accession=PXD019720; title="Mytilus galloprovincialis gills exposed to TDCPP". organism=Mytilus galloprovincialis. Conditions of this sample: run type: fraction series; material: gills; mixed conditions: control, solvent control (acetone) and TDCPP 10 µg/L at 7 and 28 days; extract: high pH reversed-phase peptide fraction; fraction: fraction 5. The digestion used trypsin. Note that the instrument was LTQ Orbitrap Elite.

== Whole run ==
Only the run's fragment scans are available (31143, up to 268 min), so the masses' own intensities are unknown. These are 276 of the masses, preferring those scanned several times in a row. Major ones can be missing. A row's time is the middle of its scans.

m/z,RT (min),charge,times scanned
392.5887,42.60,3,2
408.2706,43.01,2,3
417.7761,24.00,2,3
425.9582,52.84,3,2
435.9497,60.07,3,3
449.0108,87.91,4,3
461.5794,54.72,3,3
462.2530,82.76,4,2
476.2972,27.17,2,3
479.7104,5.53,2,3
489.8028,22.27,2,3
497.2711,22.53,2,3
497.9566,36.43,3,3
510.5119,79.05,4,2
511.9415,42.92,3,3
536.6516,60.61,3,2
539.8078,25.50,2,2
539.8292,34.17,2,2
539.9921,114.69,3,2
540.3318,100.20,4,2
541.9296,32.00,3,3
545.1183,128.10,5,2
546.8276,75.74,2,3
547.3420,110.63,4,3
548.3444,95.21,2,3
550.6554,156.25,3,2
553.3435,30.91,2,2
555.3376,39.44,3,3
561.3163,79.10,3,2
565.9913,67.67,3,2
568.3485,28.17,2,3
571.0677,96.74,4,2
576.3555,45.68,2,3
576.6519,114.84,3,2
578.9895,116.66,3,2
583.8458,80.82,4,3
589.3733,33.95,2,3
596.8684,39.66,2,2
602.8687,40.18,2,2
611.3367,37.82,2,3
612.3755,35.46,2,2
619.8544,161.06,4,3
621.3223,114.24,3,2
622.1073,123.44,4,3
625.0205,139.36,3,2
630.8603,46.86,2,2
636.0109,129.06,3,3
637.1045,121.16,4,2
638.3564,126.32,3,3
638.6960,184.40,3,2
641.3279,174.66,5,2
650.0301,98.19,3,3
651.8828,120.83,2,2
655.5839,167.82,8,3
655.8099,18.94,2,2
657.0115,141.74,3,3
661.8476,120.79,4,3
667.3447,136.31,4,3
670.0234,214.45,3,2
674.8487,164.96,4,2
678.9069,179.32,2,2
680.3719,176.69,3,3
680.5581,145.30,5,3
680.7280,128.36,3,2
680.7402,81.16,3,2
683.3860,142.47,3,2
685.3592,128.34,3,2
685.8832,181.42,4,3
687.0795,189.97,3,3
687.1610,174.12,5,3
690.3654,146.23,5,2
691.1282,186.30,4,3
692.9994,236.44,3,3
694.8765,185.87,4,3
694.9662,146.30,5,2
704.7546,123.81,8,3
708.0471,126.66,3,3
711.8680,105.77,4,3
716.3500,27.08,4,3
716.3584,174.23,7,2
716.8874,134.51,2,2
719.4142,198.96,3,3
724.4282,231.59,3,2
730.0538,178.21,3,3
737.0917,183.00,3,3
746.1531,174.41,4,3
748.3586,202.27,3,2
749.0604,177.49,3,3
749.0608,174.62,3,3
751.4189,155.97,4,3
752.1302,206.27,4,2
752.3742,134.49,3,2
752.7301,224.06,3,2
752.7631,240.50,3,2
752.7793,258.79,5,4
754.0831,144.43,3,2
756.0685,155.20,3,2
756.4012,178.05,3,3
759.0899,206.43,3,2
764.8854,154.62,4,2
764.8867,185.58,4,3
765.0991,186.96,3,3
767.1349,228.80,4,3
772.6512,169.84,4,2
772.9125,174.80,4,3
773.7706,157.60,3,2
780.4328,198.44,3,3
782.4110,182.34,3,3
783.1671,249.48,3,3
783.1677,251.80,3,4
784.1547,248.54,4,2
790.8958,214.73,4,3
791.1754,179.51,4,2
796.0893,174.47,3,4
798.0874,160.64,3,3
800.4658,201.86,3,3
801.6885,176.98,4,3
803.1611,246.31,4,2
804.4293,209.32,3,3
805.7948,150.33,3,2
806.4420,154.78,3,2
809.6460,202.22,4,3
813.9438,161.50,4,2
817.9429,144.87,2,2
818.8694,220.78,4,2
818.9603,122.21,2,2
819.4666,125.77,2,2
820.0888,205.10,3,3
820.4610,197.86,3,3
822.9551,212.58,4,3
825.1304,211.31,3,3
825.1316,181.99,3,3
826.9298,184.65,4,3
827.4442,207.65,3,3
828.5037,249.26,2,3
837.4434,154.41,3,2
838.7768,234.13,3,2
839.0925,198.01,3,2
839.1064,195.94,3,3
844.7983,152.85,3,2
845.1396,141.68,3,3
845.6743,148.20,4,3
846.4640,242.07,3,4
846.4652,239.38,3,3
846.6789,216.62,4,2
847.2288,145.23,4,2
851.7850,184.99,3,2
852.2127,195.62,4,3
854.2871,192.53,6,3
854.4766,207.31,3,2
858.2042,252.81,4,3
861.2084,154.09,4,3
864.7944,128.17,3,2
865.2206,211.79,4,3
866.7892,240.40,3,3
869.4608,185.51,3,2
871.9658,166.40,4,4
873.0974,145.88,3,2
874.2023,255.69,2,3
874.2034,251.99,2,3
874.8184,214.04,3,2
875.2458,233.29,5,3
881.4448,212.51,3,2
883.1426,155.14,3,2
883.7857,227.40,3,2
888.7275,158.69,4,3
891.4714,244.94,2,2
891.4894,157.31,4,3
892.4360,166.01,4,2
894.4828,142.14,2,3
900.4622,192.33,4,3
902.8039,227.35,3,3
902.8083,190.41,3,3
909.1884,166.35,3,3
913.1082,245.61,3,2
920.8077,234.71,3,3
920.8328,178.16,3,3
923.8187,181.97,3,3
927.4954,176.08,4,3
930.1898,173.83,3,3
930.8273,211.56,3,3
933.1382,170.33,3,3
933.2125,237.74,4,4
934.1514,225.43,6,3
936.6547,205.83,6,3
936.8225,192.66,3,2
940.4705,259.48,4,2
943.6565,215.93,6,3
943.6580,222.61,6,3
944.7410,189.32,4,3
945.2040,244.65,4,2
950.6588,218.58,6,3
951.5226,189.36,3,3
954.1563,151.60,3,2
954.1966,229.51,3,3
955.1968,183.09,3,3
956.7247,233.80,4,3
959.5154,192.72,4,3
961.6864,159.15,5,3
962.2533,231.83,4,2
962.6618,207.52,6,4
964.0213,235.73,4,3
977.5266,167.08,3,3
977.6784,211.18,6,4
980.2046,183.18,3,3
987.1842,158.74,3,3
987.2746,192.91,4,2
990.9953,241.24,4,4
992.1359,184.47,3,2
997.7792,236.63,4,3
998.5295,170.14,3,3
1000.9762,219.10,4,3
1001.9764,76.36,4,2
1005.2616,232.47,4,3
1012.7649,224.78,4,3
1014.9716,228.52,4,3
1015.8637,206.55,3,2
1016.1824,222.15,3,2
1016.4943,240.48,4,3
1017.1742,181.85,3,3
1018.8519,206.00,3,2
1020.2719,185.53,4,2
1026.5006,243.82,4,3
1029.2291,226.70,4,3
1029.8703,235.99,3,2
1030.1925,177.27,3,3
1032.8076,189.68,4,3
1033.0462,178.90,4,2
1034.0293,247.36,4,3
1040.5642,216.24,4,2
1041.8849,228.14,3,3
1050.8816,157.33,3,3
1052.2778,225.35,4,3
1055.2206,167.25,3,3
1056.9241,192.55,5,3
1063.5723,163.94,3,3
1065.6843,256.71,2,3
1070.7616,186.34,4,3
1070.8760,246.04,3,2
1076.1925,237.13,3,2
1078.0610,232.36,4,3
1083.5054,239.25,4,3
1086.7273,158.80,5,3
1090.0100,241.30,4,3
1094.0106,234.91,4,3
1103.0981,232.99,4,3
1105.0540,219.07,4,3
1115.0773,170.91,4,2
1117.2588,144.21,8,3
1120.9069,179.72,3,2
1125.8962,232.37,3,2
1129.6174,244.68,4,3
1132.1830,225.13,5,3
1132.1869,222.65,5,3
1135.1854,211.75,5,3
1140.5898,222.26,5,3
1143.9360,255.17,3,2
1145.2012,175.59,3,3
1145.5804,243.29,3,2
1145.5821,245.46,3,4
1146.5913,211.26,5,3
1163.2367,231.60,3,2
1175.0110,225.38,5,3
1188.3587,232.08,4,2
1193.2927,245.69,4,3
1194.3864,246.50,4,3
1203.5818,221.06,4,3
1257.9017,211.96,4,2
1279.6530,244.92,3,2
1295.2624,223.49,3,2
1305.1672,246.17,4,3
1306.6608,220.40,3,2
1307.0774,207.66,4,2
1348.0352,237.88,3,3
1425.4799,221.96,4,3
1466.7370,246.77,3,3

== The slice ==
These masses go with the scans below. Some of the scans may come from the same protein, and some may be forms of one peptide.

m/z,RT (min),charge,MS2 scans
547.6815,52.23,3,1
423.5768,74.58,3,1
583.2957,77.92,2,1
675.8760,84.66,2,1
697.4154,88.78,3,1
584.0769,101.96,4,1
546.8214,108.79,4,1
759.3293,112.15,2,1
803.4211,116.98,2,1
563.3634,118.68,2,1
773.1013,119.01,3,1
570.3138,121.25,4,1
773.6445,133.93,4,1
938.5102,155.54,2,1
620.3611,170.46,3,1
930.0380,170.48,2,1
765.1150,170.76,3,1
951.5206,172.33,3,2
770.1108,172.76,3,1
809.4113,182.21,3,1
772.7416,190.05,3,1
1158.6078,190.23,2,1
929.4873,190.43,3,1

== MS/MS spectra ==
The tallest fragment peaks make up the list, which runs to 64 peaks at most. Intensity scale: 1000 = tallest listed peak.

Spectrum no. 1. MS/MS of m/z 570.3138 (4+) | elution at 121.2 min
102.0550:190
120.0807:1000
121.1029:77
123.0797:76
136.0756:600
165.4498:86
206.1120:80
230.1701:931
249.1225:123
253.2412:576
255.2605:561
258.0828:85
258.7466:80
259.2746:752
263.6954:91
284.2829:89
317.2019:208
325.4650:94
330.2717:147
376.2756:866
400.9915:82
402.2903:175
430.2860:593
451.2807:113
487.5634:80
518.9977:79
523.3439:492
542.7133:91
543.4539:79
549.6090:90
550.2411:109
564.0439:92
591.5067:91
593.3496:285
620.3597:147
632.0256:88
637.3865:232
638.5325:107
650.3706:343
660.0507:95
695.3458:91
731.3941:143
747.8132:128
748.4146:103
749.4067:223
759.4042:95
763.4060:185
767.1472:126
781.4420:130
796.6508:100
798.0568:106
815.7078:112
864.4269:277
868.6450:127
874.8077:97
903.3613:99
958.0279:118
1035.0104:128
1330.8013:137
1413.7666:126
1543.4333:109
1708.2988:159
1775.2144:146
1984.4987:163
Interpretation: [+229.1629]-SIYGNK[+229.1629]FEDENFK[+229.1629]
Confidence: very strong
Protein: Peptidyl-prolyl cis-trans isomerase (MGAL_10B026660, A0A8B6BIH5)
Explained peaks: 376.2756 y1 +K[+229.1629], 523.3439 y2 +F, 637.3865 y3 +N, 317.2019 b1 +[+229.1629]-S, 430.2860 b2 +I, 593.3496 b3 +Y, 650.3706 b4 +G, 620.3597 y3-NH3, 748.4146 y4-H2O, 749.4067 y4-NH3, 864.4269 y5-NH3, 402.2903 a2, 102.0550 imm(E), 120.0807 imm(F), 136.0756 imm(Y), 230.1701 intact tag

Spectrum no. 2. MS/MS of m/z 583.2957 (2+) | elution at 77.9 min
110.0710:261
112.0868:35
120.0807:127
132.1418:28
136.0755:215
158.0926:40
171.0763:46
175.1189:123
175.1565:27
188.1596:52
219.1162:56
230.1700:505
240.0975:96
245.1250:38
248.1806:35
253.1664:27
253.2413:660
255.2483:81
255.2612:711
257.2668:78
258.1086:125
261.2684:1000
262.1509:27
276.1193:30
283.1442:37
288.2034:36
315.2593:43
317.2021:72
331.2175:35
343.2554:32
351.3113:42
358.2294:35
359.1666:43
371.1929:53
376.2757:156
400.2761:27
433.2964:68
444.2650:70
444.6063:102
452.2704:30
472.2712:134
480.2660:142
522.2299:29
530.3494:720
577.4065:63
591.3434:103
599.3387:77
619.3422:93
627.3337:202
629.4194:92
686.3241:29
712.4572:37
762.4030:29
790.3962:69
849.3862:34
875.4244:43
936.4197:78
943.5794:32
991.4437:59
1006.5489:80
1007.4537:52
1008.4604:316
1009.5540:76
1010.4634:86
Interpretation: [+229.1629]-SYFYNSR
Confidence: very strong
Protein: Transcription elongation regulator 1 (MGAL_10B061028, A0A8B6FQY8)
Explained peaks: 175.1189 y1 +R, 262.1509 y2 +S, 686.3241 y5 +FYN, 849.3862 y6 +Y, 317.2021 b1 +[+229.1629]-S, 480.2660 b2 +Y, 627.3337 b3 +F, 790.3962 b4 +Y, 158.0926 y1-NH3, 245.1250 y2-NH3, 359.1666 y3-NH3, 522.2299 y4-NH3, 452.2704 a2, 599.3387 a3, 762.4030 a4, 112.0868 imm(R-NH3), 120.0807 imm(F), 136.0755 imm(Y), 230.1700 intact tag

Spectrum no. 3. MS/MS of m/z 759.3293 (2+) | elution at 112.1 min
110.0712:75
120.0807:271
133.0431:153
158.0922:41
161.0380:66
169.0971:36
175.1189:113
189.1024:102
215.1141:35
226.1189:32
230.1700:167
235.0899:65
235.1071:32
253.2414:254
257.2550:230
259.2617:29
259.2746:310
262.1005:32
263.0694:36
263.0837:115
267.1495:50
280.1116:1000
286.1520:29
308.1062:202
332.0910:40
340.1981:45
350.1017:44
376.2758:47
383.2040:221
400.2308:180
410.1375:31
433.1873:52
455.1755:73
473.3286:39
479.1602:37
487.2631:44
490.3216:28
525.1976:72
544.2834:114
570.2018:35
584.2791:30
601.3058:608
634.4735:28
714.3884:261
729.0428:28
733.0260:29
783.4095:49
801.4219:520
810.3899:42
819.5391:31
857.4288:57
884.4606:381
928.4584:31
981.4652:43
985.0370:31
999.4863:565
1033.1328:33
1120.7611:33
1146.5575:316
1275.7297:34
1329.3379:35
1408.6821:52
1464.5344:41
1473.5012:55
Interpretation: C[+57.0215]FFDM[+15.9949]SIGGSPAGR
Confidence: very strong
Protein: Peptidyl-prolyl cis-trans isomerase (MGAL_10B026660, A0A8B6BIH5)
Explained peaks: 175.1189 y1 +R, 400.2308 y4 +PAG, 487.2631 y5 +S, 544.2834 y6 +G, 601.3058 y7 +G, 714.3884 y8 +I, 801.4219 y9 +S, 308.1062 b2 +C[+57.0215]F, 455.1755 b3 +F, 570.2018 b4 +D, 158.0922 y1-NH3, 215.1141 y2-NH3, 286.1520 y3-NH3, 383.2040 y4-NH3, 584.2791 y7-NH3, 783.4095 y9-H2O, 884.4606 y10-CH4SO, 999.4863 y11-CH4SO, 1146.5575 y12-CH4SO, 133.0431 a1, 280.1116 a2, 169.0971 int. PA, 226.1189 int. PAG, 263.0694 int. DM[+15.9949], 332.0910 int. DM[+15.9949]S-H2O, 350.1017 int. DM[+15.9949]S, 410.1375 int. FDM[+15.9949], 120.0807 imm(F)

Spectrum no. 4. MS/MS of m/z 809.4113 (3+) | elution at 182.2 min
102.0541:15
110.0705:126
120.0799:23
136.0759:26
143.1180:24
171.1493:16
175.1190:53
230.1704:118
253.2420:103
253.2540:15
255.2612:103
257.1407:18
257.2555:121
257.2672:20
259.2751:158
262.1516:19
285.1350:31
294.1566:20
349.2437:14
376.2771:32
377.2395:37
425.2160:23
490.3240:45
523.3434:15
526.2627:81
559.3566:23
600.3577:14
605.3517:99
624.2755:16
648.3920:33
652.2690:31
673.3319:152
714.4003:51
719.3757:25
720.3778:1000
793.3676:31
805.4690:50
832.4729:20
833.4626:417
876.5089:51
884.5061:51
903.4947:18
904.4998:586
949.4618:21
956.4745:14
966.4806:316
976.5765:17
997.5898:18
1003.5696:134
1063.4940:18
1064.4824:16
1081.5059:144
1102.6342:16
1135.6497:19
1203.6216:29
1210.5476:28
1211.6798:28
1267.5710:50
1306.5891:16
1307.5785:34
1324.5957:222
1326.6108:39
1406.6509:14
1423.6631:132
Interpretation: [+229.1629]-FLDDIAVVGGEN[+0.9840]GVHFTYSR
Confidence: very strong
Protein: Heterogeneous nuclear ribonucleoprotein F/H (MGAL_10B079349, A0A8B6DV60)
Explained peaks: 175.1190 y1 +R, 262.1516 y2 +S, 425.2160 y3 +Y, 526.2627 y4 +T, 673.3319 y5 +F, 966.4806 y8 +GVH, 1081.5059 y9 +N[+0.9840], 1210.5476 y10 +E, 1267.5710 y11 +G, 1324.5957 y12 +G, 1423.6631 y13 +V, 377.2395 b1 +[+229.1629]-F, 490.3240 b2 +L, 605.3517 b3 +D, 720.3778 b4 +D, 833.4626 b5 +I, 904.4998 b6 +A, 1003.5696 b7 +V, 1102.6342 b8 +V, 793.3676 y6-NH3, 949.4618 y8-NH3, 1063.4940 y9-H2O, 1064.4824 y9-NH3, 1306.5891 y12-H2O, 1307.5785 y12-NH3, 349.2437 a1, 805.4690 a5, 876.5089 a6, 257.1407 int. HF-CO, 285.1350 int. HF, 294.1566 int. GVH, 102.0541 imm(E), 110.0705 imm(H), 120.0799 imm(F), 136.0759 imm(Y), 230.1704 intact tag

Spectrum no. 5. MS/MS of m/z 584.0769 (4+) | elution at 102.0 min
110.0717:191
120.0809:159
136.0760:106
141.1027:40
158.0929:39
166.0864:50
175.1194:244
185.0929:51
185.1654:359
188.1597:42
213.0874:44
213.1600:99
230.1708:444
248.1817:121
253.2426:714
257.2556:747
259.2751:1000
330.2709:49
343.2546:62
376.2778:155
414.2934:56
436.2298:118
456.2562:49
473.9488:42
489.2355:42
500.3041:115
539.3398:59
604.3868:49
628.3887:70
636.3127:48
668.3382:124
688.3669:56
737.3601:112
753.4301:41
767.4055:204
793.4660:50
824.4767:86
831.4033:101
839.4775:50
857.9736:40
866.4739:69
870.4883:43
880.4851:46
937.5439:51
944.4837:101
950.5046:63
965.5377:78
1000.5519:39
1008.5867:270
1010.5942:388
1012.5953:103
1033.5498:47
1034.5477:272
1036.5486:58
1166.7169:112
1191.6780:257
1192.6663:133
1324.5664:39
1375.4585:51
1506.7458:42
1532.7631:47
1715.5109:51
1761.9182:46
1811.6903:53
Interpretation: IVM[+15.9949]ELRADVVPK[+229.1629]TAENFR
Confidence: very strong
Protein: Peptidyl-prolyl cis-trans isomerase (MGAL_10B026660, A0A8B6BIH5)
Explained peaks: 175.1194 y1 +R, 436.2298 y3 +NF, 636.3127 y5 +AE, 737.3601 y6 +T, 1191.6780 y8 +PK[+229.1629], 866.4739 y13^2, 213.1600 b2 +IV, 489.2355 b4 +M[+15.9949]E, 944.4837 b8, 158.0929 y1-NH3, 857.9736 y13-NH3^2, 880.4851 b8-CH4SO, 185.1654 a2, 120.0809 imm(F), 230.1708 intact tag

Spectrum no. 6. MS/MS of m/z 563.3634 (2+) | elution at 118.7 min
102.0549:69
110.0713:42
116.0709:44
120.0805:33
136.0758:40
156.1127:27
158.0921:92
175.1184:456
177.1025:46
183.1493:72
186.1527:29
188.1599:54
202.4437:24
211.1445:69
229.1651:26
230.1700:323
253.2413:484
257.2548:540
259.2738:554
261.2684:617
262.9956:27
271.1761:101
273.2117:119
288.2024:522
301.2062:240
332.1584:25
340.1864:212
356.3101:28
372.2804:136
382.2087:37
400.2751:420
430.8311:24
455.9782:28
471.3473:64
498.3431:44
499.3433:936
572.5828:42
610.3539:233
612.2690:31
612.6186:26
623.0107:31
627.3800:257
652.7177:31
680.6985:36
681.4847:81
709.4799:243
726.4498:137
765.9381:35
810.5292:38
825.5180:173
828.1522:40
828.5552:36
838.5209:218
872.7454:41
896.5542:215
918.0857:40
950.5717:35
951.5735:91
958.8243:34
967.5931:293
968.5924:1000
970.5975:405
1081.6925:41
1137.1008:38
Interpretation: [+229.1629]-AVVPLEIR
Confidence: very strong
Protein: Transcription elongation regulator 1 (MGAL_10B061028, A0A8B6FQY8)
Explained peaks: 175.1184 y1 +R, 288.2024 y2 +I, 627.3800 y5 +PLE, 726.4498 y6 +V, 825.5180 y7 +V, 301.2062 b1 +[+229.1629]-A, 400.2751 b2 +V, 499.3433 b3 +V, 709.4799 b5 +PL, 838.5209 b6 +E, 158.0921 y1-NH3, 271.1761 y2-NH3, 610.3539 y5-NH3, 273.2117 a1, 372.2804 a2, 471.3473 a3, 681.4847 a5, 810.5292 a6, 183.1493 int. PL-CO, 211.1445 int. PL, 340.1864 int. PLE, 102.0549 imm(E), 230.1700 intact tag

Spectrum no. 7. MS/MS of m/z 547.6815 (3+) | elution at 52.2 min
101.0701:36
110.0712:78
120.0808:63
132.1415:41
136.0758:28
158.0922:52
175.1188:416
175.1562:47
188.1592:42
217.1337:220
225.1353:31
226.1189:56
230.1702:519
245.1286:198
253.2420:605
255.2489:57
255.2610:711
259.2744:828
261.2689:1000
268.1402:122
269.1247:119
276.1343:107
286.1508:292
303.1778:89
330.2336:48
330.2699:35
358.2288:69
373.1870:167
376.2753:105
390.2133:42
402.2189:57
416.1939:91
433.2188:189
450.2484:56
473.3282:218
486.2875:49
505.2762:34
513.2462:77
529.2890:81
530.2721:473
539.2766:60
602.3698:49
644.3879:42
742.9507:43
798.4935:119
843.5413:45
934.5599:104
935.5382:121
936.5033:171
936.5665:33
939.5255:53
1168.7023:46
Interpretation: [+229.1629]-QQK[+229.1629]PVEPK[+229.1629]
Confidence: strong
Protein: Neural cell adhesion molecule (MGAL_10B029499, A0A8B6EE91)
Explained peaks: 376.2753 y1 +K[+229.1629], 473.3282 y2 +P, 602.3698 y3 +E, 798.4935 y5 +PV, 358.2288 b1 +[+229.1629]-Q, 486.2875 b2 +Q, 843.5413 b3 +K[+229.1629], 1168.7023 b6 +PVE, 330.2336 a1, 101.0701 imm(Q), 230.1702 intact tag

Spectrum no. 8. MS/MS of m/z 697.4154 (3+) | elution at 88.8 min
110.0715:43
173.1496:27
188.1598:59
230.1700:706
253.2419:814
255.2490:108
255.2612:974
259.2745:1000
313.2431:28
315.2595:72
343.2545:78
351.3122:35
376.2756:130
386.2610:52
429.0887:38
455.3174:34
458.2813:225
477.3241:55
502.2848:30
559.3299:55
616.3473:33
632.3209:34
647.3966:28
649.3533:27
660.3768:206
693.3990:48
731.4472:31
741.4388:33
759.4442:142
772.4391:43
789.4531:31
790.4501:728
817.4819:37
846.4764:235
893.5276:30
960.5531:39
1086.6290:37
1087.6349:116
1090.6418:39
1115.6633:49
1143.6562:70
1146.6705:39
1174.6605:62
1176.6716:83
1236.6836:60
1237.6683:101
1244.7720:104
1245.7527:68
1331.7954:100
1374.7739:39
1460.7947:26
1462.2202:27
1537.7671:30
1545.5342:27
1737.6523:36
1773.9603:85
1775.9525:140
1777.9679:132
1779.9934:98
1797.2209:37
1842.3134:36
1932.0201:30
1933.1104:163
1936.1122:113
Interpretation: [+229.1629]-IDTTVSPK[+229.1629]PSETK[+229.1629]
Confidence: very strong
Protein: Leucine-rich repeat-containing protein 16 (MGAL_10B003826, A0A8B6BI20)
Explained peaks: 376.2756 y1 +K[+229.1629], 477.3241 y2 +T, 693.3990 y4 +SE, 790.4501 y5 +P, 1244.7720 y7 +PK[+229.1629], 1331.7954 y8 +S, 343.2545 b1 +[+229.1629]-I, 458.2813 b2 +D, 559.3299 b3 +T, 660.3768 b4 +T, 759.4442 b5 +V, 846.4764 b6 +S, 772.4391 y5-H2O, 741.4388 b5-H2O, 315.2595 a1, 731.4472 a5, 230.1700 intact tag

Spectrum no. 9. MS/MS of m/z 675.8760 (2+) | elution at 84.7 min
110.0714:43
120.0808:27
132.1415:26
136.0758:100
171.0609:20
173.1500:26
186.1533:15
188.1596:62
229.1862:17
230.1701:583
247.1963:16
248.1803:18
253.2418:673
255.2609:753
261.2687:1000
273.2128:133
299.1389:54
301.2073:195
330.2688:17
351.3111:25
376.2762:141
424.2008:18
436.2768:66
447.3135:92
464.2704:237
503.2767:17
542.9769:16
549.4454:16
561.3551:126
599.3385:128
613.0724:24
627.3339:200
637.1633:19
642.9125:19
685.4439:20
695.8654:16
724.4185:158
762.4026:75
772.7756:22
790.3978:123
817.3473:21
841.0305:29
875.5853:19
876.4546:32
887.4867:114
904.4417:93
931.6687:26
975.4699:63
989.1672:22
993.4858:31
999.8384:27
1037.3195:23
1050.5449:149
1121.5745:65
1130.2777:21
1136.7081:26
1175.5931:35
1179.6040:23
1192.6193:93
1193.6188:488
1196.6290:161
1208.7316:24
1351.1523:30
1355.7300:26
Interpretation: [+229.1629]-AYYYNAK[+229.1629]
Confidence: very strong
Protein: Transcription elongation regulator 1 (MGAL_10B061028, A0A8B6FQY8)
Explained peaks: 376.2762 y1 +K[+229.1629], 447.3135 y2 +A, 561.3551 y3 +N, 724.4185 y4 +Y, 887.4867 y5 +Y, 1050.5449 y6 +Y, 301.2073 b1 +[+229.1629]-A, 464.2704 b2 +Y, 627.3339 b3 +Y, 790.3978 b4 +Y, 904.4417 b5 +N, 975.4699 b6 +A, 273.2128 a1, 436.2768 a2, 599.3385 a3, 762.4026 a4, 136.0758 imm(Y), 230.1701 intact tag

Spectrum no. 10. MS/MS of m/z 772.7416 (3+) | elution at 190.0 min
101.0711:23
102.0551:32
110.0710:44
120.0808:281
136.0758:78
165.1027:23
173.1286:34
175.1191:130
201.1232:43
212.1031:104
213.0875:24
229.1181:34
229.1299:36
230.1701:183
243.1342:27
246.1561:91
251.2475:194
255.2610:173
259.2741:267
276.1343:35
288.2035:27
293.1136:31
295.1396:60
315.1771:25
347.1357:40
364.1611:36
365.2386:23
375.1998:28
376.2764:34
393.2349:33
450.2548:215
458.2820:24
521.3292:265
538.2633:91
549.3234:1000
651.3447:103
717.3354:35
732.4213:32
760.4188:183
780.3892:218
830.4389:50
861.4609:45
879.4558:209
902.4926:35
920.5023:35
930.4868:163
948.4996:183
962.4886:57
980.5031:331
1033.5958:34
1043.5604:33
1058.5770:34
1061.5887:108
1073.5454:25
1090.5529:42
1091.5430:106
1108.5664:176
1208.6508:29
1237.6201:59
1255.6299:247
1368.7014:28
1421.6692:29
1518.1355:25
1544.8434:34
Interpretation: [+229.1629]-YGVPNTSLFQTVELYEAR
Confidence: very strong
Protein: Transgelin (MGAL_10B011673, A0A8B6E9J1)
Explained peaks: 175.1191 y1 +R, 246.1561 y2 +A, 375.1998 y3 +E, 538.2633 y4 +Y, 651.3447 y5 +L, 780.3892 y6 +E, 879.4558 y7 +V, 980.5031 y8 +T, 1108.5664 y9 +Q, 1255.6299 y10 +F, 962.4886 y17^2, 393.2349 b1 +[+229.1629]-Y, 450.2548 b2 +G, 549.3234 b3 +V, 760.4188 b5 +PN, 861.4609 b6 +T, 948.4996 b7 +S, 1061.5887 b8 +L, 1208.6508 b9 +F, 229.1299 y2-NH3, 1090.5529 y9-H2O, 1091.5430 y9-NH3, 1237.6201 y10-H2O, 930.4868 b7-H2O, 365.2386 a1, 521.3292 a3, 732.4213 a5, 920.5023 a7, 173.1286 int. SL-CO, 201.1232 int. SL, 212.1031 int. PN, 229.1181 int. VE, 243.1342 int. EL, 276.1343 int. FQ, 293.1136 int. YE, 101.0711 imm(Q), 102.0551 imm(E), 120.0808 imm(F), 136.0758 imm(Y), 230.1701 intact tag

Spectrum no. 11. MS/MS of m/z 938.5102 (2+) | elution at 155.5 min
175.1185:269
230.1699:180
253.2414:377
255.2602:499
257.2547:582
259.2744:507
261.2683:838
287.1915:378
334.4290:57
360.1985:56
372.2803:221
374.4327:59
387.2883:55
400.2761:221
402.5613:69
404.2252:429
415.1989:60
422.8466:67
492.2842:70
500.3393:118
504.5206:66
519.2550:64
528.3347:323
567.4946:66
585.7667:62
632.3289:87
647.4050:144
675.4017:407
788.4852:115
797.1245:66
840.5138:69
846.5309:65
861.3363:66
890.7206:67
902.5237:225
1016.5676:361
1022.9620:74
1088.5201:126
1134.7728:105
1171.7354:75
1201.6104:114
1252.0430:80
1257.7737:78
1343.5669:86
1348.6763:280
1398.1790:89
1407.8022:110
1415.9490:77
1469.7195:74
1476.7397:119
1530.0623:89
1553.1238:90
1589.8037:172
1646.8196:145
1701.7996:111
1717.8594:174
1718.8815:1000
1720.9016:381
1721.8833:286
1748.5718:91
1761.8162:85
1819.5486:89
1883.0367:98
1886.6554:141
Interpretation: [+229.1629]-GIQFLNNVELDTQR
Confidence: very strong
Protein: Uncharacterized protein (MGAL_10B088817, A0A8B6HEA1)
Explained peaks: 175.1185 y1 +R, 404.2252 y3 +TQ, 519.2550 y4 +D, 632.3289 y5 +L, 1088.5201 y9, 1201.6104 y10 +L, 1348.6763 y11 +F, 1476.7397 y12 +Q, 1589.8037 y13 +I, 287.1915 b1 +[+229.1629]-G, 400.2761 b2 +I, 528.3347 b3 +Q, 675.4017 b4 +F, 788.4852 b5 +L, 902.5237 b6 +N, 1016.5676 b7 +N, 372.2803 a2, 500.3393 a3, 647.4050 a4, 230.1699 intact tag

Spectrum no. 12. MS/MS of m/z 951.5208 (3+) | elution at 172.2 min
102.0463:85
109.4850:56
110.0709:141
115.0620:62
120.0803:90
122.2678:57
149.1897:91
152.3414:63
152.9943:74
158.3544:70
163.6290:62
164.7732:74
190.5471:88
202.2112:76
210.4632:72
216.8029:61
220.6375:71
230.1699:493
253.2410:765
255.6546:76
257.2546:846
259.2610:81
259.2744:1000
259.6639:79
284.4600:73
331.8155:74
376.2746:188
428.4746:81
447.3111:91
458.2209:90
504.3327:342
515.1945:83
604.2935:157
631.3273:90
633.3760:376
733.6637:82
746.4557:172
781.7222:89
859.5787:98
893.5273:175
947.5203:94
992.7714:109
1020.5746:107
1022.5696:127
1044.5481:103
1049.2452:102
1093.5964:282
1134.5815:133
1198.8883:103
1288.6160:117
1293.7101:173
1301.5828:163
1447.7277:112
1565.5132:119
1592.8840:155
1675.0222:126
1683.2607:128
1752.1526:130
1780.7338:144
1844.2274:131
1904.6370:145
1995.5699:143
Interpretation: [+229.1629]-QMDK[+229.1629]NADGQLSLAEFIEGAK[+229.1629]
Confidence: very strong
Protein: Neurocalcin delta (MGAL_10B003056, A0A8B6CWR8)
Explained peaks: 376.2746 y1 +K[+229.1629], 447.3111 y2 +A, 504.3327 y3 +G, 633.3760 y4 +E, 746.4557 y5 +I, 893.5273 y6 +F, 1022.5696 y7 +E, 1093.5964 y8 +A, 1293.7101 y10 +SL, 604.2935 b3 +[+229.1629]-QMD, 631.3273 b7^2, 120.0803 imm(F), 230.1699 intact tag

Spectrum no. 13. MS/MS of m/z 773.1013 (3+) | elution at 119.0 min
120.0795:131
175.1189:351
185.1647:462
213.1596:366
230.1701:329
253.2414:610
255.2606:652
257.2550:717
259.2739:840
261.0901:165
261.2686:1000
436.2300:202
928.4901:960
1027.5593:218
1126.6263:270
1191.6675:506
Against scan 5, this peptide measures about 16.00 Da lighter. The peaks in common include scan 5's b2, y1, y3 and y8. Moved by the same mass: scan 5's b8 to 928.4901.
Interpretation: IVMELRADVVPK[+229.1629]TAENFR
Confidence: strong
Protein: Peptidyl-prolyl cis-trans isomerase (MGAL_10B026660, A0A8B6BIH5)
Explained peaks: 175.1189 y1 +R, 436.2300 y3 +NF, 1191.6675 y8, 213.1596 b2 +IV, 928.4901 b8, 1027.5593 b9 +V, 1126.6263 b10 +V, 185.1647 a2, 261.0901 int. ME, 120.0795 imm(F), 230.1701 intact tag

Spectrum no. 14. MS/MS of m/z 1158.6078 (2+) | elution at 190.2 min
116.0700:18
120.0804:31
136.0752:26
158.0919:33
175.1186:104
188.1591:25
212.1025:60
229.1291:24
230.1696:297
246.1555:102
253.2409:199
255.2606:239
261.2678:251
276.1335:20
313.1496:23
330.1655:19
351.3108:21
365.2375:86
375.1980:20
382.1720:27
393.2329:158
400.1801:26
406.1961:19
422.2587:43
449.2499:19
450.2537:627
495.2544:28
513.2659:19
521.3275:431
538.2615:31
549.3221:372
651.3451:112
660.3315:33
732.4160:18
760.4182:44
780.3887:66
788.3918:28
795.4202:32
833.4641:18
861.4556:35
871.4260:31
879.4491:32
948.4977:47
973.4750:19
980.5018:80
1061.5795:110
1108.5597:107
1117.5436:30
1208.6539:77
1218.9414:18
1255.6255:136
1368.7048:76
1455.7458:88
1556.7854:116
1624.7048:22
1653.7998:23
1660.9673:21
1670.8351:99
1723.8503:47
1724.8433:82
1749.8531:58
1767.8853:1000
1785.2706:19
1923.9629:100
Same neutral mass as scan 10, at another charge and at about the same time. Shared peaks include that scan's y3, y4, y5, y6, y7, y8, y9 and y10.
Interpretation: [+229.1629]-YGVPNTSLFQTVELYEAR
Confidence: very strong
Protein: Transgelin (MGAL_10B011673, A0A8B6E9J1)
Explained peaks: 175.1186 y1 +R, 246.1555 y2 +A, 375.1980 y3 +E, 538.2615 y4 +Y, 651.3451 y5 +L, 780.3887 y6 +E, 879.4491 y7 +V, 980.5018 y8 +T, 1108.5597 y9 +Q, 1255.6255 y10 +F, 1368.7048 y11 +L, 1455.7458 y12 +S, 1556.7854 y13 +T, 1670.8351 y14 +N, 1767.8853 y15 +P, 1923.9629 y17 +GV, 393.2329 b1 +[+229.1629]-Y, 450.2537 b2 +G, 549.3221 b3 +V, 760.4182 b5 +PN, 948.4977 b7 +TS, 1061.5795 b8 +L, 1208.6539 b9 +F, 158.0919 y1-NH3, 229.1291 y2-NH3, 1653.7998 y14-NH3, 365.2375 a1, 422.2587 a2, 521.3275 a3, 212.1025 int. PN, 276.1335 int. FQ, 313.1496 int. PNT, 330.1655 int. TVE, 400.1801 int. PNTS, 406.1961 int. ELY, 513.2659 int. PNTSL, 660.3315 int. PNTSLF, 120.0804 imm(F), 136.0752 imm(Y), 230.1696 intact tag

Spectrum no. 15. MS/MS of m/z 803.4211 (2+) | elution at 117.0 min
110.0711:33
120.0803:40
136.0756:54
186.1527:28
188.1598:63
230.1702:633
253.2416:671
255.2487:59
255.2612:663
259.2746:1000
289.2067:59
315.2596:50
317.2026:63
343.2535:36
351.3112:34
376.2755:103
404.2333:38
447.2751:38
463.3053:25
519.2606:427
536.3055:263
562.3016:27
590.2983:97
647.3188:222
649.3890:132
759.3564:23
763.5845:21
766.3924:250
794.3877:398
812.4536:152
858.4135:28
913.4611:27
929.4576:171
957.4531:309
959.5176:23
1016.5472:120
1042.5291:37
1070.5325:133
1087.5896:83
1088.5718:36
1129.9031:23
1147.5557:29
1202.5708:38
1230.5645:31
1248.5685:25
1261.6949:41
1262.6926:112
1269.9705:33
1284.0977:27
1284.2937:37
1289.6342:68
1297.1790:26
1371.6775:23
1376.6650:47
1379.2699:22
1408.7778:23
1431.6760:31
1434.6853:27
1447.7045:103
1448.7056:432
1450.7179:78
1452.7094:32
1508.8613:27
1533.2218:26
Interpretation: [+229.1629]-SSDAGFYIC[+57.0215]K[+229.1629]
Confidence: very strong
Protein: Neural cell adhesion molecule (MGAL_10B029499, A0A8B6EE91)
Explained peaks: 376.2755 y1 +K[+229.1629], 536.3055 y2 +C[+57.0215], 649.3890 y3 +I, 812.4536 y4 +Y, 959.5176 y5 +F, 1016.5472 y6 +G, 1087.5896 y7 +A, 1289.6342 y9 +SD, 317.2026 b1 +[+229.1629]-S, 404.2333 b2 +S, 519.2606 b3 +D, 590.2983 b4 +A, 647.3188 b5 +G, 794.3877 b6 +F, 957.4531 b7 +Y, 1070.5325 b8 +I, 1230.5645 b9 +C[+57.0215], 289.2067 a1, 562.3016 a4, 766.3924 a6, 929.4576 a7, 1202.5708 a9, 120.0803 imm(F), 136.0756 imm(Y), 230.1702 intact tag

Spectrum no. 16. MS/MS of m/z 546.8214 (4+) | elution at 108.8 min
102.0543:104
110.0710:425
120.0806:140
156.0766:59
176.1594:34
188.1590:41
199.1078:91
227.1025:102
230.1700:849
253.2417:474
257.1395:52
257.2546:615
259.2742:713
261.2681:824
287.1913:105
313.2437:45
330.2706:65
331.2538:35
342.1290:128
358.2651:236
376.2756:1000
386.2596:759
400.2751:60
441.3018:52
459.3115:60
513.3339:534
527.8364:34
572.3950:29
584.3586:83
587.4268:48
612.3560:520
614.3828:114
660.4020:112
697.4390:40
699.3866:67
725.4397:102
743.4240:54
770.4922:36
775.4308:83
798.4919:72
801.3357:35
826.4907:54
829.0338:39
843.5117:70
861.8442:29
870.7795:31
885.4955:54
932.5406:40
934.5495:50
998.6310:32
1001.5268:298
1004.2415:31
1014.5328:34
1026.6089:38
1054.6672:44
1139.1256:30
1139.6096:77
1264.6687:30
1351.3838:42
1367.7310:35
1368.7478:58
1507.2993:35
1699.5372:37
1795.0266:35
Interpretation: [+229.1629]-GVPELTK[+229.1629]PEDFHK[+229.1629]
Confidence: very strong
Protein: Uncharacterized protein (MGAL_10B088817, A0A8B6HEA1)
Explained peaks: 376.2756 y1 +K[+229.1629], 513.3339 y2 +H, 660.4020 y3 +F, 775.4308 y4 +D, 1001.5268 y6 +PE, 287.1913 b1 +[+229.1629]-G, 386.2596 b2 +V, 612.3560 b4 +PE, 725.4397 b5 +L, 826.4907 b6 +T, 358.2651 a2, 584.3586 a4, 798.4919 a6, 199.1078 int. PE-CO, 227.1025 int. PE, 342.1290 int. PED, 441.3018 int. TK[+229.1629]-H2O, 459.3115 int. TK[+229.1629], 572.3950 int. LTK[+229.1629], 699.3866 int. K[+229.1629]PED, 102.0543 imm(E), 110.0710 imm(H), 120.0806 imm(F), 230.1700 intact tag
Likely interfering peptide: [+229.1629]-K[+229.1629]PGEAIIEAAETHK[+229.1629] (4+, m/z 546.08): 614.3828 y3, 743.4240 y4, 885.4955 y6, 1054.6672 b6

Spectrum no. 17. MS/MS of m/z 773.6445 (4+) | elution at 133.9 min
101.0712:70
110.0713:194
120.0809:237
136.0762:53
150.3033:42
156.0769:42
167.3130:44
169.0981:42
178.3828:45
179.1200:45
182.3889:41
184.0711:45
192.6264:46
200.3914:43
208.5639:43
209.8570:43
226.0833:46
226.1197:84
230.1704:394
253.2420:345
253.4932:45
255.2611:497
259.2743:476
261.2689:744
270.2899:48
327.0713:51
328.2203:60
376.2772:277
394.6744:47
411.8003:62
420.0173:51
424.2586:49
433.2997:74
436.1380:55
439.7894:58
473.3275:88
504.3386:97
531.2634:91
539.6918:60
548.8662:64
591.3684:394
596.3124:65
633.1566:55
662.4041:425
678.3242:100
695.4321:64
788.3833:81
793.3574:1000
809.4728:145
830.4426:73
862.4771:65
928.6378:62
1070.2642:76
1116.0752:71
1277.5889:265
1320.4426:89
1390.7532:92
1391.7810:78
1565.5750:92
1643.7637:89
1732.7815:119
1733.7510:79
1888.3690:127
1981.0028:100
Interpretation: [+229.1629]-ADDFDPQTASHIGLQAGSNQFASQK[+229.1629]
Confidence: strong
Protein: Transgelin (MGAL_10B011673, A0A8B6E9J1)
Explained peaks: 376.2772 y1 +K[+229.1629], 504.3386 y2 +Q, 591.3684 y3 +S, 662.4041 y4 +A, 809.4728 y5 +F, 531.2634 b3 +[+229.1629]-ADD, 678.3242 b4 +F, 793.3574 b5 +D, 1277.5889 b10, 101.0712 imm(Q), 110.0713 imm(H), 120.0809 imm(F), 230.1704 intact tag

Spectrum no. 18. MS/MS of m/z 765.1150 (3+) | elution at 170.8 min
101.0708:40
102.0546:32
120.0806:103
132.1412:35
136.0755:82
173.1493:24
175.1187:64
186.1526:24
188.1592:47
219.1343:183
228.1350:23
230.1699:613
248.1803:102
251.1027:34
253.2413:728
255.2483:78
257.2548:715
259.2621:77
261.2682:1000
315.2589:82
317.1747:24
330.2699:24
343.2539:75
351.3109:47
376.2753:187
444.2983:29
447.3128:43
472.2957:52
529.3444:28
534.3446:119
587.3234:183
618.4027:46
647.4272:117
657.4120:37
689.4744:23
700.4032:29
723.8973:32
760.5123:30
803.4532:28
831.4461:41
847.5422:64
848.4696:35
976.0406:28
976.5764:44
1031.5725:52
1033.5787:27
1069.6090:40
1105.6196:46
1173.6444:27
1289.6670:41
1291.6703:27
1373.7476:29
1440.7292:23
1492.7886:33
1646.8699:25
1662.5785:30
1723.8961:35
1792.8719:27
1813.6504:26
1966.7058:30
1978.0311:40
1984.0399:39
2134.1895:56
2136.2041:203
Interpretation: [+229.1629]-IEDLMK[+229.1629]EESILSAK[+229.1629]
Confidence: very strong
Protein: Sarcolemmal membrane-associated protein (MGAL_10B075271, A0A8B6FWP6)
Explained peaks: 376.2753 y1 +K[+229.1629], 447.3128 y2 +A, 534.3446 y3 +S, 647.4272 y4 +L, 760.5123 y5 +I, 847.5422 y6 +S, 976.5764 y7 +E, 1105.6196 y8 +E, 976.0406 y13^2, 343.2539 b1 +[+229.1629]-I, 472.2957 b2 +E, 587.3234 b3 +D, 700.4032 b4 +L, 831.4461 b5 +M, 723.8973 b8^2 +K[+229.1629]EE, 315.2589 a1, 444.2983 a2, 803.4532 a5, 102.0546 imm(E), 230.1699 intact tag

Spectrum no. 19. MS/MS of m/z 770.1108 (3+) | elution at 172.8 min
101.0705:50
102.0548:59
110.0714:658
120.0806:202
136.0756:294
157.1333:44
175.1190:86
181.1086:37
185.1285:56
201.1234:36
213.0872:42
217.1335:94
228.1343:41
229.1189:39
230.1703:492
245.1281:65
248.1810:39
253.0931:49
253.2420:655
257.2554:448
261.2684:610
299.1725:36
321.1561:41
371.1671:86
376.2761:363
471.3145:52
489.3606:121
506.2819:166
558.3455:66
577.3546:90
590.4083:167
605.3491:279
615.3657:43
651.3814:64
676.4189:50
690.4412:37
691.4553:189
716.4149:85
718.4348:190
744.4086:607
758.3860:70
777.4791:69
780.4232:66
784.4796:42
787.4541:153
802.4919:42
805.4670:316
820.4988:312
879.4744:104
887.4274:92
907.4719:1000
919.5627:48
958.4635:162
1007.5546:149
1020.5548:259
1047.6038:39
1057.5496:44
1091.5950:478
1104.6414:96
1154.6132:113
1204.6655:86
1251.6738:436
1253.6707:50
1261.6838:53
Interpretation: [+229.1629]-LQSGEYIALGQVETTLK[+229.1629]
Confidence: very strong
Protein: long-chain-fatty-acid--CoA ligase (MGAL_10B058556, A0A8B6EWM2)
Explained peaks: 376.2761 y1 +K[+229.1629], 489.3606 y2 +L, 590.4083 y3 +T, 691.4553 y4 +T, 820.4988 y5 +E, 919.5627 y6 +V, 1104.6414 y8 +GQ, 471.3145 b2 +[+229.1629]-LQ, 558.3455 b3 +S, 615.3657 b4 +G, 744.4086 b5 +E, 907.4719 b6 +Y, 1020.5548 b7 +I, 1091.5950 b8 +A, 1204.6655 b9 +L, 802.4919 y5-H2O, 716.4149 a5, 879.4744 a6, 299.1725 int. LGQ, 101.0705 imm(Q), 102.0548 imm(E), 136.0756 imm(Y), 230.1703 intact tag

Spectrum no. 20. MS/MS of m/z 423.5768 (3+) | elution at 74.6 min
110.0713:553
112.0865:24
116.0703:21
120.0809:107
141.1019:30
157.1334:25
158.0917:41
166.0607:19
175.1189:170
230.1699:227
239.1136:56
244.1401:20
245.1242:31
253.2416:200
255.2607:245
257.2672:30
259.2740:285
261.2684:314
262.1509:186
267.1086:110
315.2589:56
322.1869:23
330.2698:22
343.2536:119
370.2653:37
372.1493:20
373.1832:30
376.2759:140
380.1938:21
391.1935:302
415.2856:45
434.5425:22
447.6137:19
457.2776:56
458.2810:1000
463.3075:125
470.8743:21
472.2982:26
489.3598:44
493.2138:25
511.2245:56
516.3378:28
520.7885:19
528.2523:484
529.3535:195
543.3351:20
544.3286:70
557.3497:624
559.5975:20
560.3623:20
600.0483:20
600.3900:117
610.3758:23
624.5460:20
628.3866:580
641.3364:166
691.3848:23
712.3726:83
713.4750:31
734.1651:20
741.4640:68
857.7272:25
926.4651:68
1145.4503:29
Interpretation: [+229.1629]-IDVAIHESR
Confidence: very strong
Protein: Uncharacterized protein (MGAL_10B088817, A0A8B6HEA1)
Explained peaks: 175.1189 y1 +R, 262.1509 y2 +S, 391.1935 y3 +E, 528.2523 y4 +H, 641.3364 y5 +I, 712.3726 y6 +A, 926.4651 y8 +DV, 343.2536 b1 +[+229.1629]-I, 458.2810 b2 +D, 557.3497 b3 +V, 628.3866 b4 +A, 741.4640 b5 +I, 158.0917 y1-NH3, 244.1401 y2-H2O, 245.1242 y2-NH3, 373.1832 y3-H2O, 511.2245 y4-NH3, 610.3758 b4-H2O, 315.2589 a1, 529.3535 a3, 600.3900 a4, 713.4750 a5, 239.1136 int. HE-CO, 267.1086 int. HE, 322.1869 int. AIH, 380.1938 int. IHE, 110.0713 imm(H), 112.0865 imm(R-NH3), 230.1699 intact tag

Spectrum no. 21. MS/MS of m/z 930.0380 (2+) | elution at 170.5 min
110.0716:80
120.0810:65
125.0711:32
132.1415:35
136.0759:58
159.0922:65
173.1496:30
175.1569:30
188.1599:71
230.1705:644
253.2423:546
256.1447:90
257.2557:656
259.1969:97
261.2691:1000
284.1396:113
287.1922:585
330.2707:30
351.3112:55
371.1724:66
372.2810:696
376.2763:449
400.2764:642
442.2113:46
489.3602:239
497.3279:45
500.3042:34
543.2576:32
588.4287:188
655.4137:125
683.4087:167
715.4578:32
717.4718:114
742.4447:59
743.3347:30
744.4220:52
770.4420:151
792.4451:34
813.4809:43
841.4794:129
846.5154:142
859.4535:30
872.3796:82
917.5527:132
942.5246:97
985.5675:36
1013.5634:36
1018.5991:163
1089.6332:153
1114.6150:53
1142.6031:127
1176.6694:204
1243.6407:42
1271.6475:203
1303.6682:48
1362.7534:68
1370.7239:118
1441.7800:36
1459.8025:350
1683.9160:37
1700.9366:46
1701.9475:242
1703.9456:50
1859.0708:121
Interpretation: [+229.1629]-GLPWSATAEEVLK[+229.1629]
Confidence: very strong
Protein: Heterogeneous nuclear ribonucleoprotein F/H (MGAL_10B079349, A0A8B6DV60)
Explained peaks: 376.2763 y1 +K[+229.1629], 489.3602 y2 +L, 588.4287 y3 +V, 717.4718 y4 +E, 846.5154 y5 +E, 917.5527 y6 +A, 1018.5991 y7 +T, 1089.6332 y8 +A, 1176.6694 y9 +S, 1362.7534 y10 +W, 1459.8025 y11 +P, 287.1922 b1 +[+229.1629]-G, 400.2764 b2 +L, 497.3279 b3 +P, 683.4087 b4 +W, 770.4420 b5 +S, 841.4794 b6 +A, 942.5246 b7 +T, 1013.5634 b8 +A, 1142.6031 b9 +E, 1271.6475 b10 +E, 1370.7239 b11 +V, 1441.7800 y11-H2O, 259.1969 a1, 372.2810 a2, 655.4137 a4, 742.4447 a5, 813.4809 a6, 985.5675 a8, 1114.6150 a9, 1859.0708 prec, 256.1447 int. PW-CO, 284.1396 int. PW, 371.1724 int. PWS, 442.2113 int. PWSA, 543.2576 int. PWSAT, 159.0922 imm(W), 230.1705 intact tag

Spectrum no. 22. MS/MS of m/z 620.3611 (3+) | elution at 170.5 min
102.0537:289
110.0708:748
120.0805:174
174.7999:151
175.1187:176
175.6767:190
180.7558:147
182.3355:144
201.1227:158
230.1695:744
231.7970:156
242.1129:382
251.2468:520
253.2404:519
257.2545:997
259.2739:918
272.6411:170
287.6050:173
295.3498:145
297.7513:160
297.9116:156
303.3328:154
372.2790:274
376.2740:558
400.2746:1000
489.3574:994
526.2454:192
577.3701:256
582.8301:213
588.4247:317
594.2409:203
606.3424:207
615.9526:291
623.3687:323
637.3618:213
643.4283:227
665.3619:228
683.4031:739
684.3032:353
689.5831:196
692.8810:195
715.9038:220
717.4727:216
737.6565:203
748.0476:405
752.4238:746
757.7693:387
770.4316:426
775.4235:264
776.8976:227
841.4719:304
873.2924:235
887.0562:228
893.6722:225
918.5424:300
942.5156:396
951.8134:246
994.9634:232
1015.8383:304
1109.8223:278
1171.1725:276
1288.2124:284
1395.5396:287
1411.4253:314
Same neutral mass as scan 21, in a different charge state and at about the same time. Recurring here: scan 21's b4, b5, b6, b7, y1, y2, y3 and y4.
Interpretation: [+229.1629]-GLPWSATAEEVLK[+229.1629]
Confidence: very strong
Protein: Heterogeneous nuclear ribonucleoprotein F/H (MGAL_10B079349, A0A8B6DV60)
Explained peaks: 376.2740 y1 +K[+229.1629], 489.3574 y2 +L, 588.4247 y3 +V, 717.4727 y4 +E, 400.2746 b2 +[+229.1629]-GL, 683.4031 b4 +PW, 770.4316 b5 +S, 841.4719 b6 +A, 942.5156 b7 +T, 752.4238 b5-H2O, 372.2790 a2, 102.0537 imm(E), 230.1695 intact tag

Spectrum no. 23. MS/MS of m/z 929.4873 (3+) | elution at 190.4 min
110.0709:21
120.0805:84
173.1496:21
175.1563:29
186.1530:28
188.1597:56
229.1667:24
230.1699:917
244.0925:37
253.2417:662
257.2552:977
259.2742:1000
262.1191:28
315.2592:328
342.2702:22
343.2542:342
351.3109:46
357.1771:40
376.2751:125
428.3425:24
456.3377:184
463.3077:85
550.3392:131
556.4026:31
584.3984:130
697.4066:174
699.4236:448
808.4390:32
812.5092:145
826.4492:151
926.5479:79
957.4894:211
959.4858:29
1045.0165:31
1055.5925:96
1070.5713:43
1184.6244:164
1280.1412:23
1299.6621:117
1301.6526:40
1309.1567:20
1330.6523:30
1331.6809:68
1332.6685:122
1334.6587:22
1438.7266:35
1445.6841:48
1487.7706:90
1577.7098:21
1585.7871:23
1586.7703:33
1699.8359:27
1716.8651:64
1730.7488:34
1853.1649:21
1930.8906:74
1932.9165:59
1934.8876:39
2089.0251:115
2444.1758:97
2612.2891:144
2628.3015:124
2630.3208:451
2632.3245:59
Interpretation: [+229.1629]-ILQDLNEEDRFNIMEFSSK[+229.1629]
Confidence: very strong
Protein: Uncharacterized protein (MGAL_10B088817, A0A8B6HEA1)
Explained peaks: 376.2751 y1 +K[+229.1629], 463.3077 y2 +S, 550.3392 y3 +S, 697.4066 y4 +F, 826.4492 y5 +E, 957.4894 y6 +M, 1070.5713 y7 +I, 1331.6809 y9 +FN, 1487.7706 y10 +R, 2444.1758 y18, 343.2542 b1 +[+229.1629]-I, 456.3377 b2 +L, 584.3984 b3 +Q, 699.4236 b4 +D, 812.5092 b5 +L, 926.5479 b6 +N, 1055.5925 b7 +E, 1184.6244 b8 +E, 1299.6621 b9 +D, 1716.8651 b12 +RFN, 808.4390 y5-H2O, 1438.7266 b10-NH3, 1585.7871 b11-NH3, 1699.8359 b12-NH3, 315.2592 a1, 428.3425 a2, 556.4026 a3, 357.1771 int. LQD, 120.0805 imm(F), 230.1699 intact tag

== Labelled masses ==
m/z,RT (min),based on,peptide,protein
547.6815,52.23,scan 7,[+229.1629]-QQK[+229.1629]PVEPK[+229.1629],Neural cell adhesion molecule (A0A8B6EE91)
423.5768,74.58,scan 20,[+229.1629]-IDVAIHESR,Uncharacterized protein (A0A8B6HEA1)
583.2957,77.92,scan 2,[+229.1629]-SYFYNSR,Transcription elongation regulator 1 (A0A8B6FQY8)
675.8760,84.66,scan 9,[+229.1629]-AYYYNAK[+229.1629],Transcription elongation regulator 1 (A0A8B6FQY8)
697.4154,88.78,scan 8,[+229.1629]-IDTTVSPK[+229.1629]PSETK[+229.1629],Leucine-rich repeat-containing protein 16 (A0A8B6BI20)
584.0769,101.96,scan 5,IVM[+15.9949]ELRADVVPK[+229.1629]TAENFR,Peptidyl-prolyl cis-trans isomerase (A0A8B6BIH5)
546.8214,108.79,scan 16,[+229.1629]-GVPELTK[+229.1629]PEDFHK[+229.1629],Uncharacterized protein (A0A8B6HEA1)
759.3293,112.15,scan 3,C[+57.0215]FFDM[+15.9949]SIGGSPAGR,Peptidyl-prolyl cis-trans isomerase (A0A8B6BIH5)
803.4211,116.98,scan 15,[+229.1629]-SSDAGFYIC[+57.0215]K[+229.1629],Neural cell adhesion molecule (A0A8B6EE91)
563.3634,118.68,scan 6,[+229.1629]-AVVPLEIR,Transcription elongation regulator 1 (A0A8B6FQY8)
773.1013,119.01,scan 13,IVMELRADVVPK[+229.1629]TAENFR,Peptidyl-prolyl cis-trans isomerase (A0A8B6BIH5)
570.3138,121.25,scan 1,[+229.1629]-SIYGNK[+229.1629]FEDENFK[+229.1629],Peptidyl-prolyl cis-trans isomerase (A0A8B6BIH5)
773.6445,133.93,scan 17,[+229.1629]-ADDFDPQTASHIGLQAGSNQFASQK[+229.1629],Transgelin (A0A8B6E9J1)
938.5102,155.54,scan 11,[+229.1629]-GIQFLNNVELDTQR,Uncharacterized protein (A0A8B6HEA1)
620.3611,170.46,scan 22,[+229.1629]-GLPWSATAEEVLK[+229.1629],Heterogeneous nuclear ribonucleoprotein F/H (A0A8B6DV60)
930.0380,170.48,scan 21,[+229.1629]-GLPWSATAEEVLK[+229.1629],Heterogeneous nuclear ribonucleoprotein F/H (A0A8B6DV60)
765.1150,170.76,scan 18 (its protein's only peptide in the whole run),[+229.1629]-IEDLMK[+229.1629]EESILSAK[+229.1629],Sarcolemmal membrane-associated protein (A0A8B6FWP6) (rests on one peptide)
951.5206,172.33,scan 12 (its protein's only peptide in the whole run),[+229.1629]-QMDK[+229.1629]NADGQLSLAEFIEGAK[+229.1629],Neurocalcin delta (A0A8B6CWR8) (rests on one peptide)
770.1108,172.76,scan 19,[+229.1629]-LQSGEYIALGQVETTLK[+229.1629],long-chain-fatty-acid--CoA ligase (A0A8B6EWM2)
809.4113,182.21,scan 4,[+229.1629]-FLDDIAVVGGEN[+0.9840]GVHFTYSR,Heterogeneous nuclear ribonucleoprotein F/H (A0A8B6DV60)
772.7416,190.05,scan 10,[+229.1629]-YGVPNTSLFQTVELYEAR,Transgelin (A0A8B6E9J1)
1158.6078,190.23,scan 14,[+229.1629]-YGVPNTSLFQTVELYEAR,Transgelin (A0A8B6E9J1)
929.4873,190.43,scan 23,[+229.1629]-ILQDLNEEDRFNIMEFSSK[+229.1629],Uncharacterized protein (A0A8B6HEA1)

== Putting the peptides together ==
- Scans 1, 3, 5 and 13: 3 peptides of Peptidyl-prolyl cis-trans isomerase (MGAL_10B026660, A0A8B6BIH5). These scans cover residues 20-51 and 91-103 of its 178 residues.
- Scans 2, 6 and 9: 3 peptides of Transcription elongation regulator 1 (MGAL_10B061028, A0A8B6FQY8). These scans cover residues 208-214, 338-344 and 538-545 of its 988 residues.
- Scans 4, 21 and 22: 2 peptides of Heterogeneous nuclear ribonucleoprotein F/H (MGAL_10B079349, A0A8B6DV60). These scans cover residues 29-61 of its 513 residues.
- Scans 7 and 15: 2 peptides of Neural cell adhesion molecule (MGAL_10B029499, A0A8B6EE91). These scans cover residues 381-390 and 1020-1027 of its 1140 residues.
- Scans 10, 14 and 17: 2 peptides of Transgelin (MGAL_10B011673, A0A8B6E9J1). These scans cover residues 109-126 and 284-308 of its 614 residues.
- Scans 11, 16, 20 and 23: 4 peptides of Uncharacterized protein (MGAL_10B088817, A0A8B6HEA1). These scans cover residues 389-397, 521-539, 580-593 and 746-758 of its 1110 residues.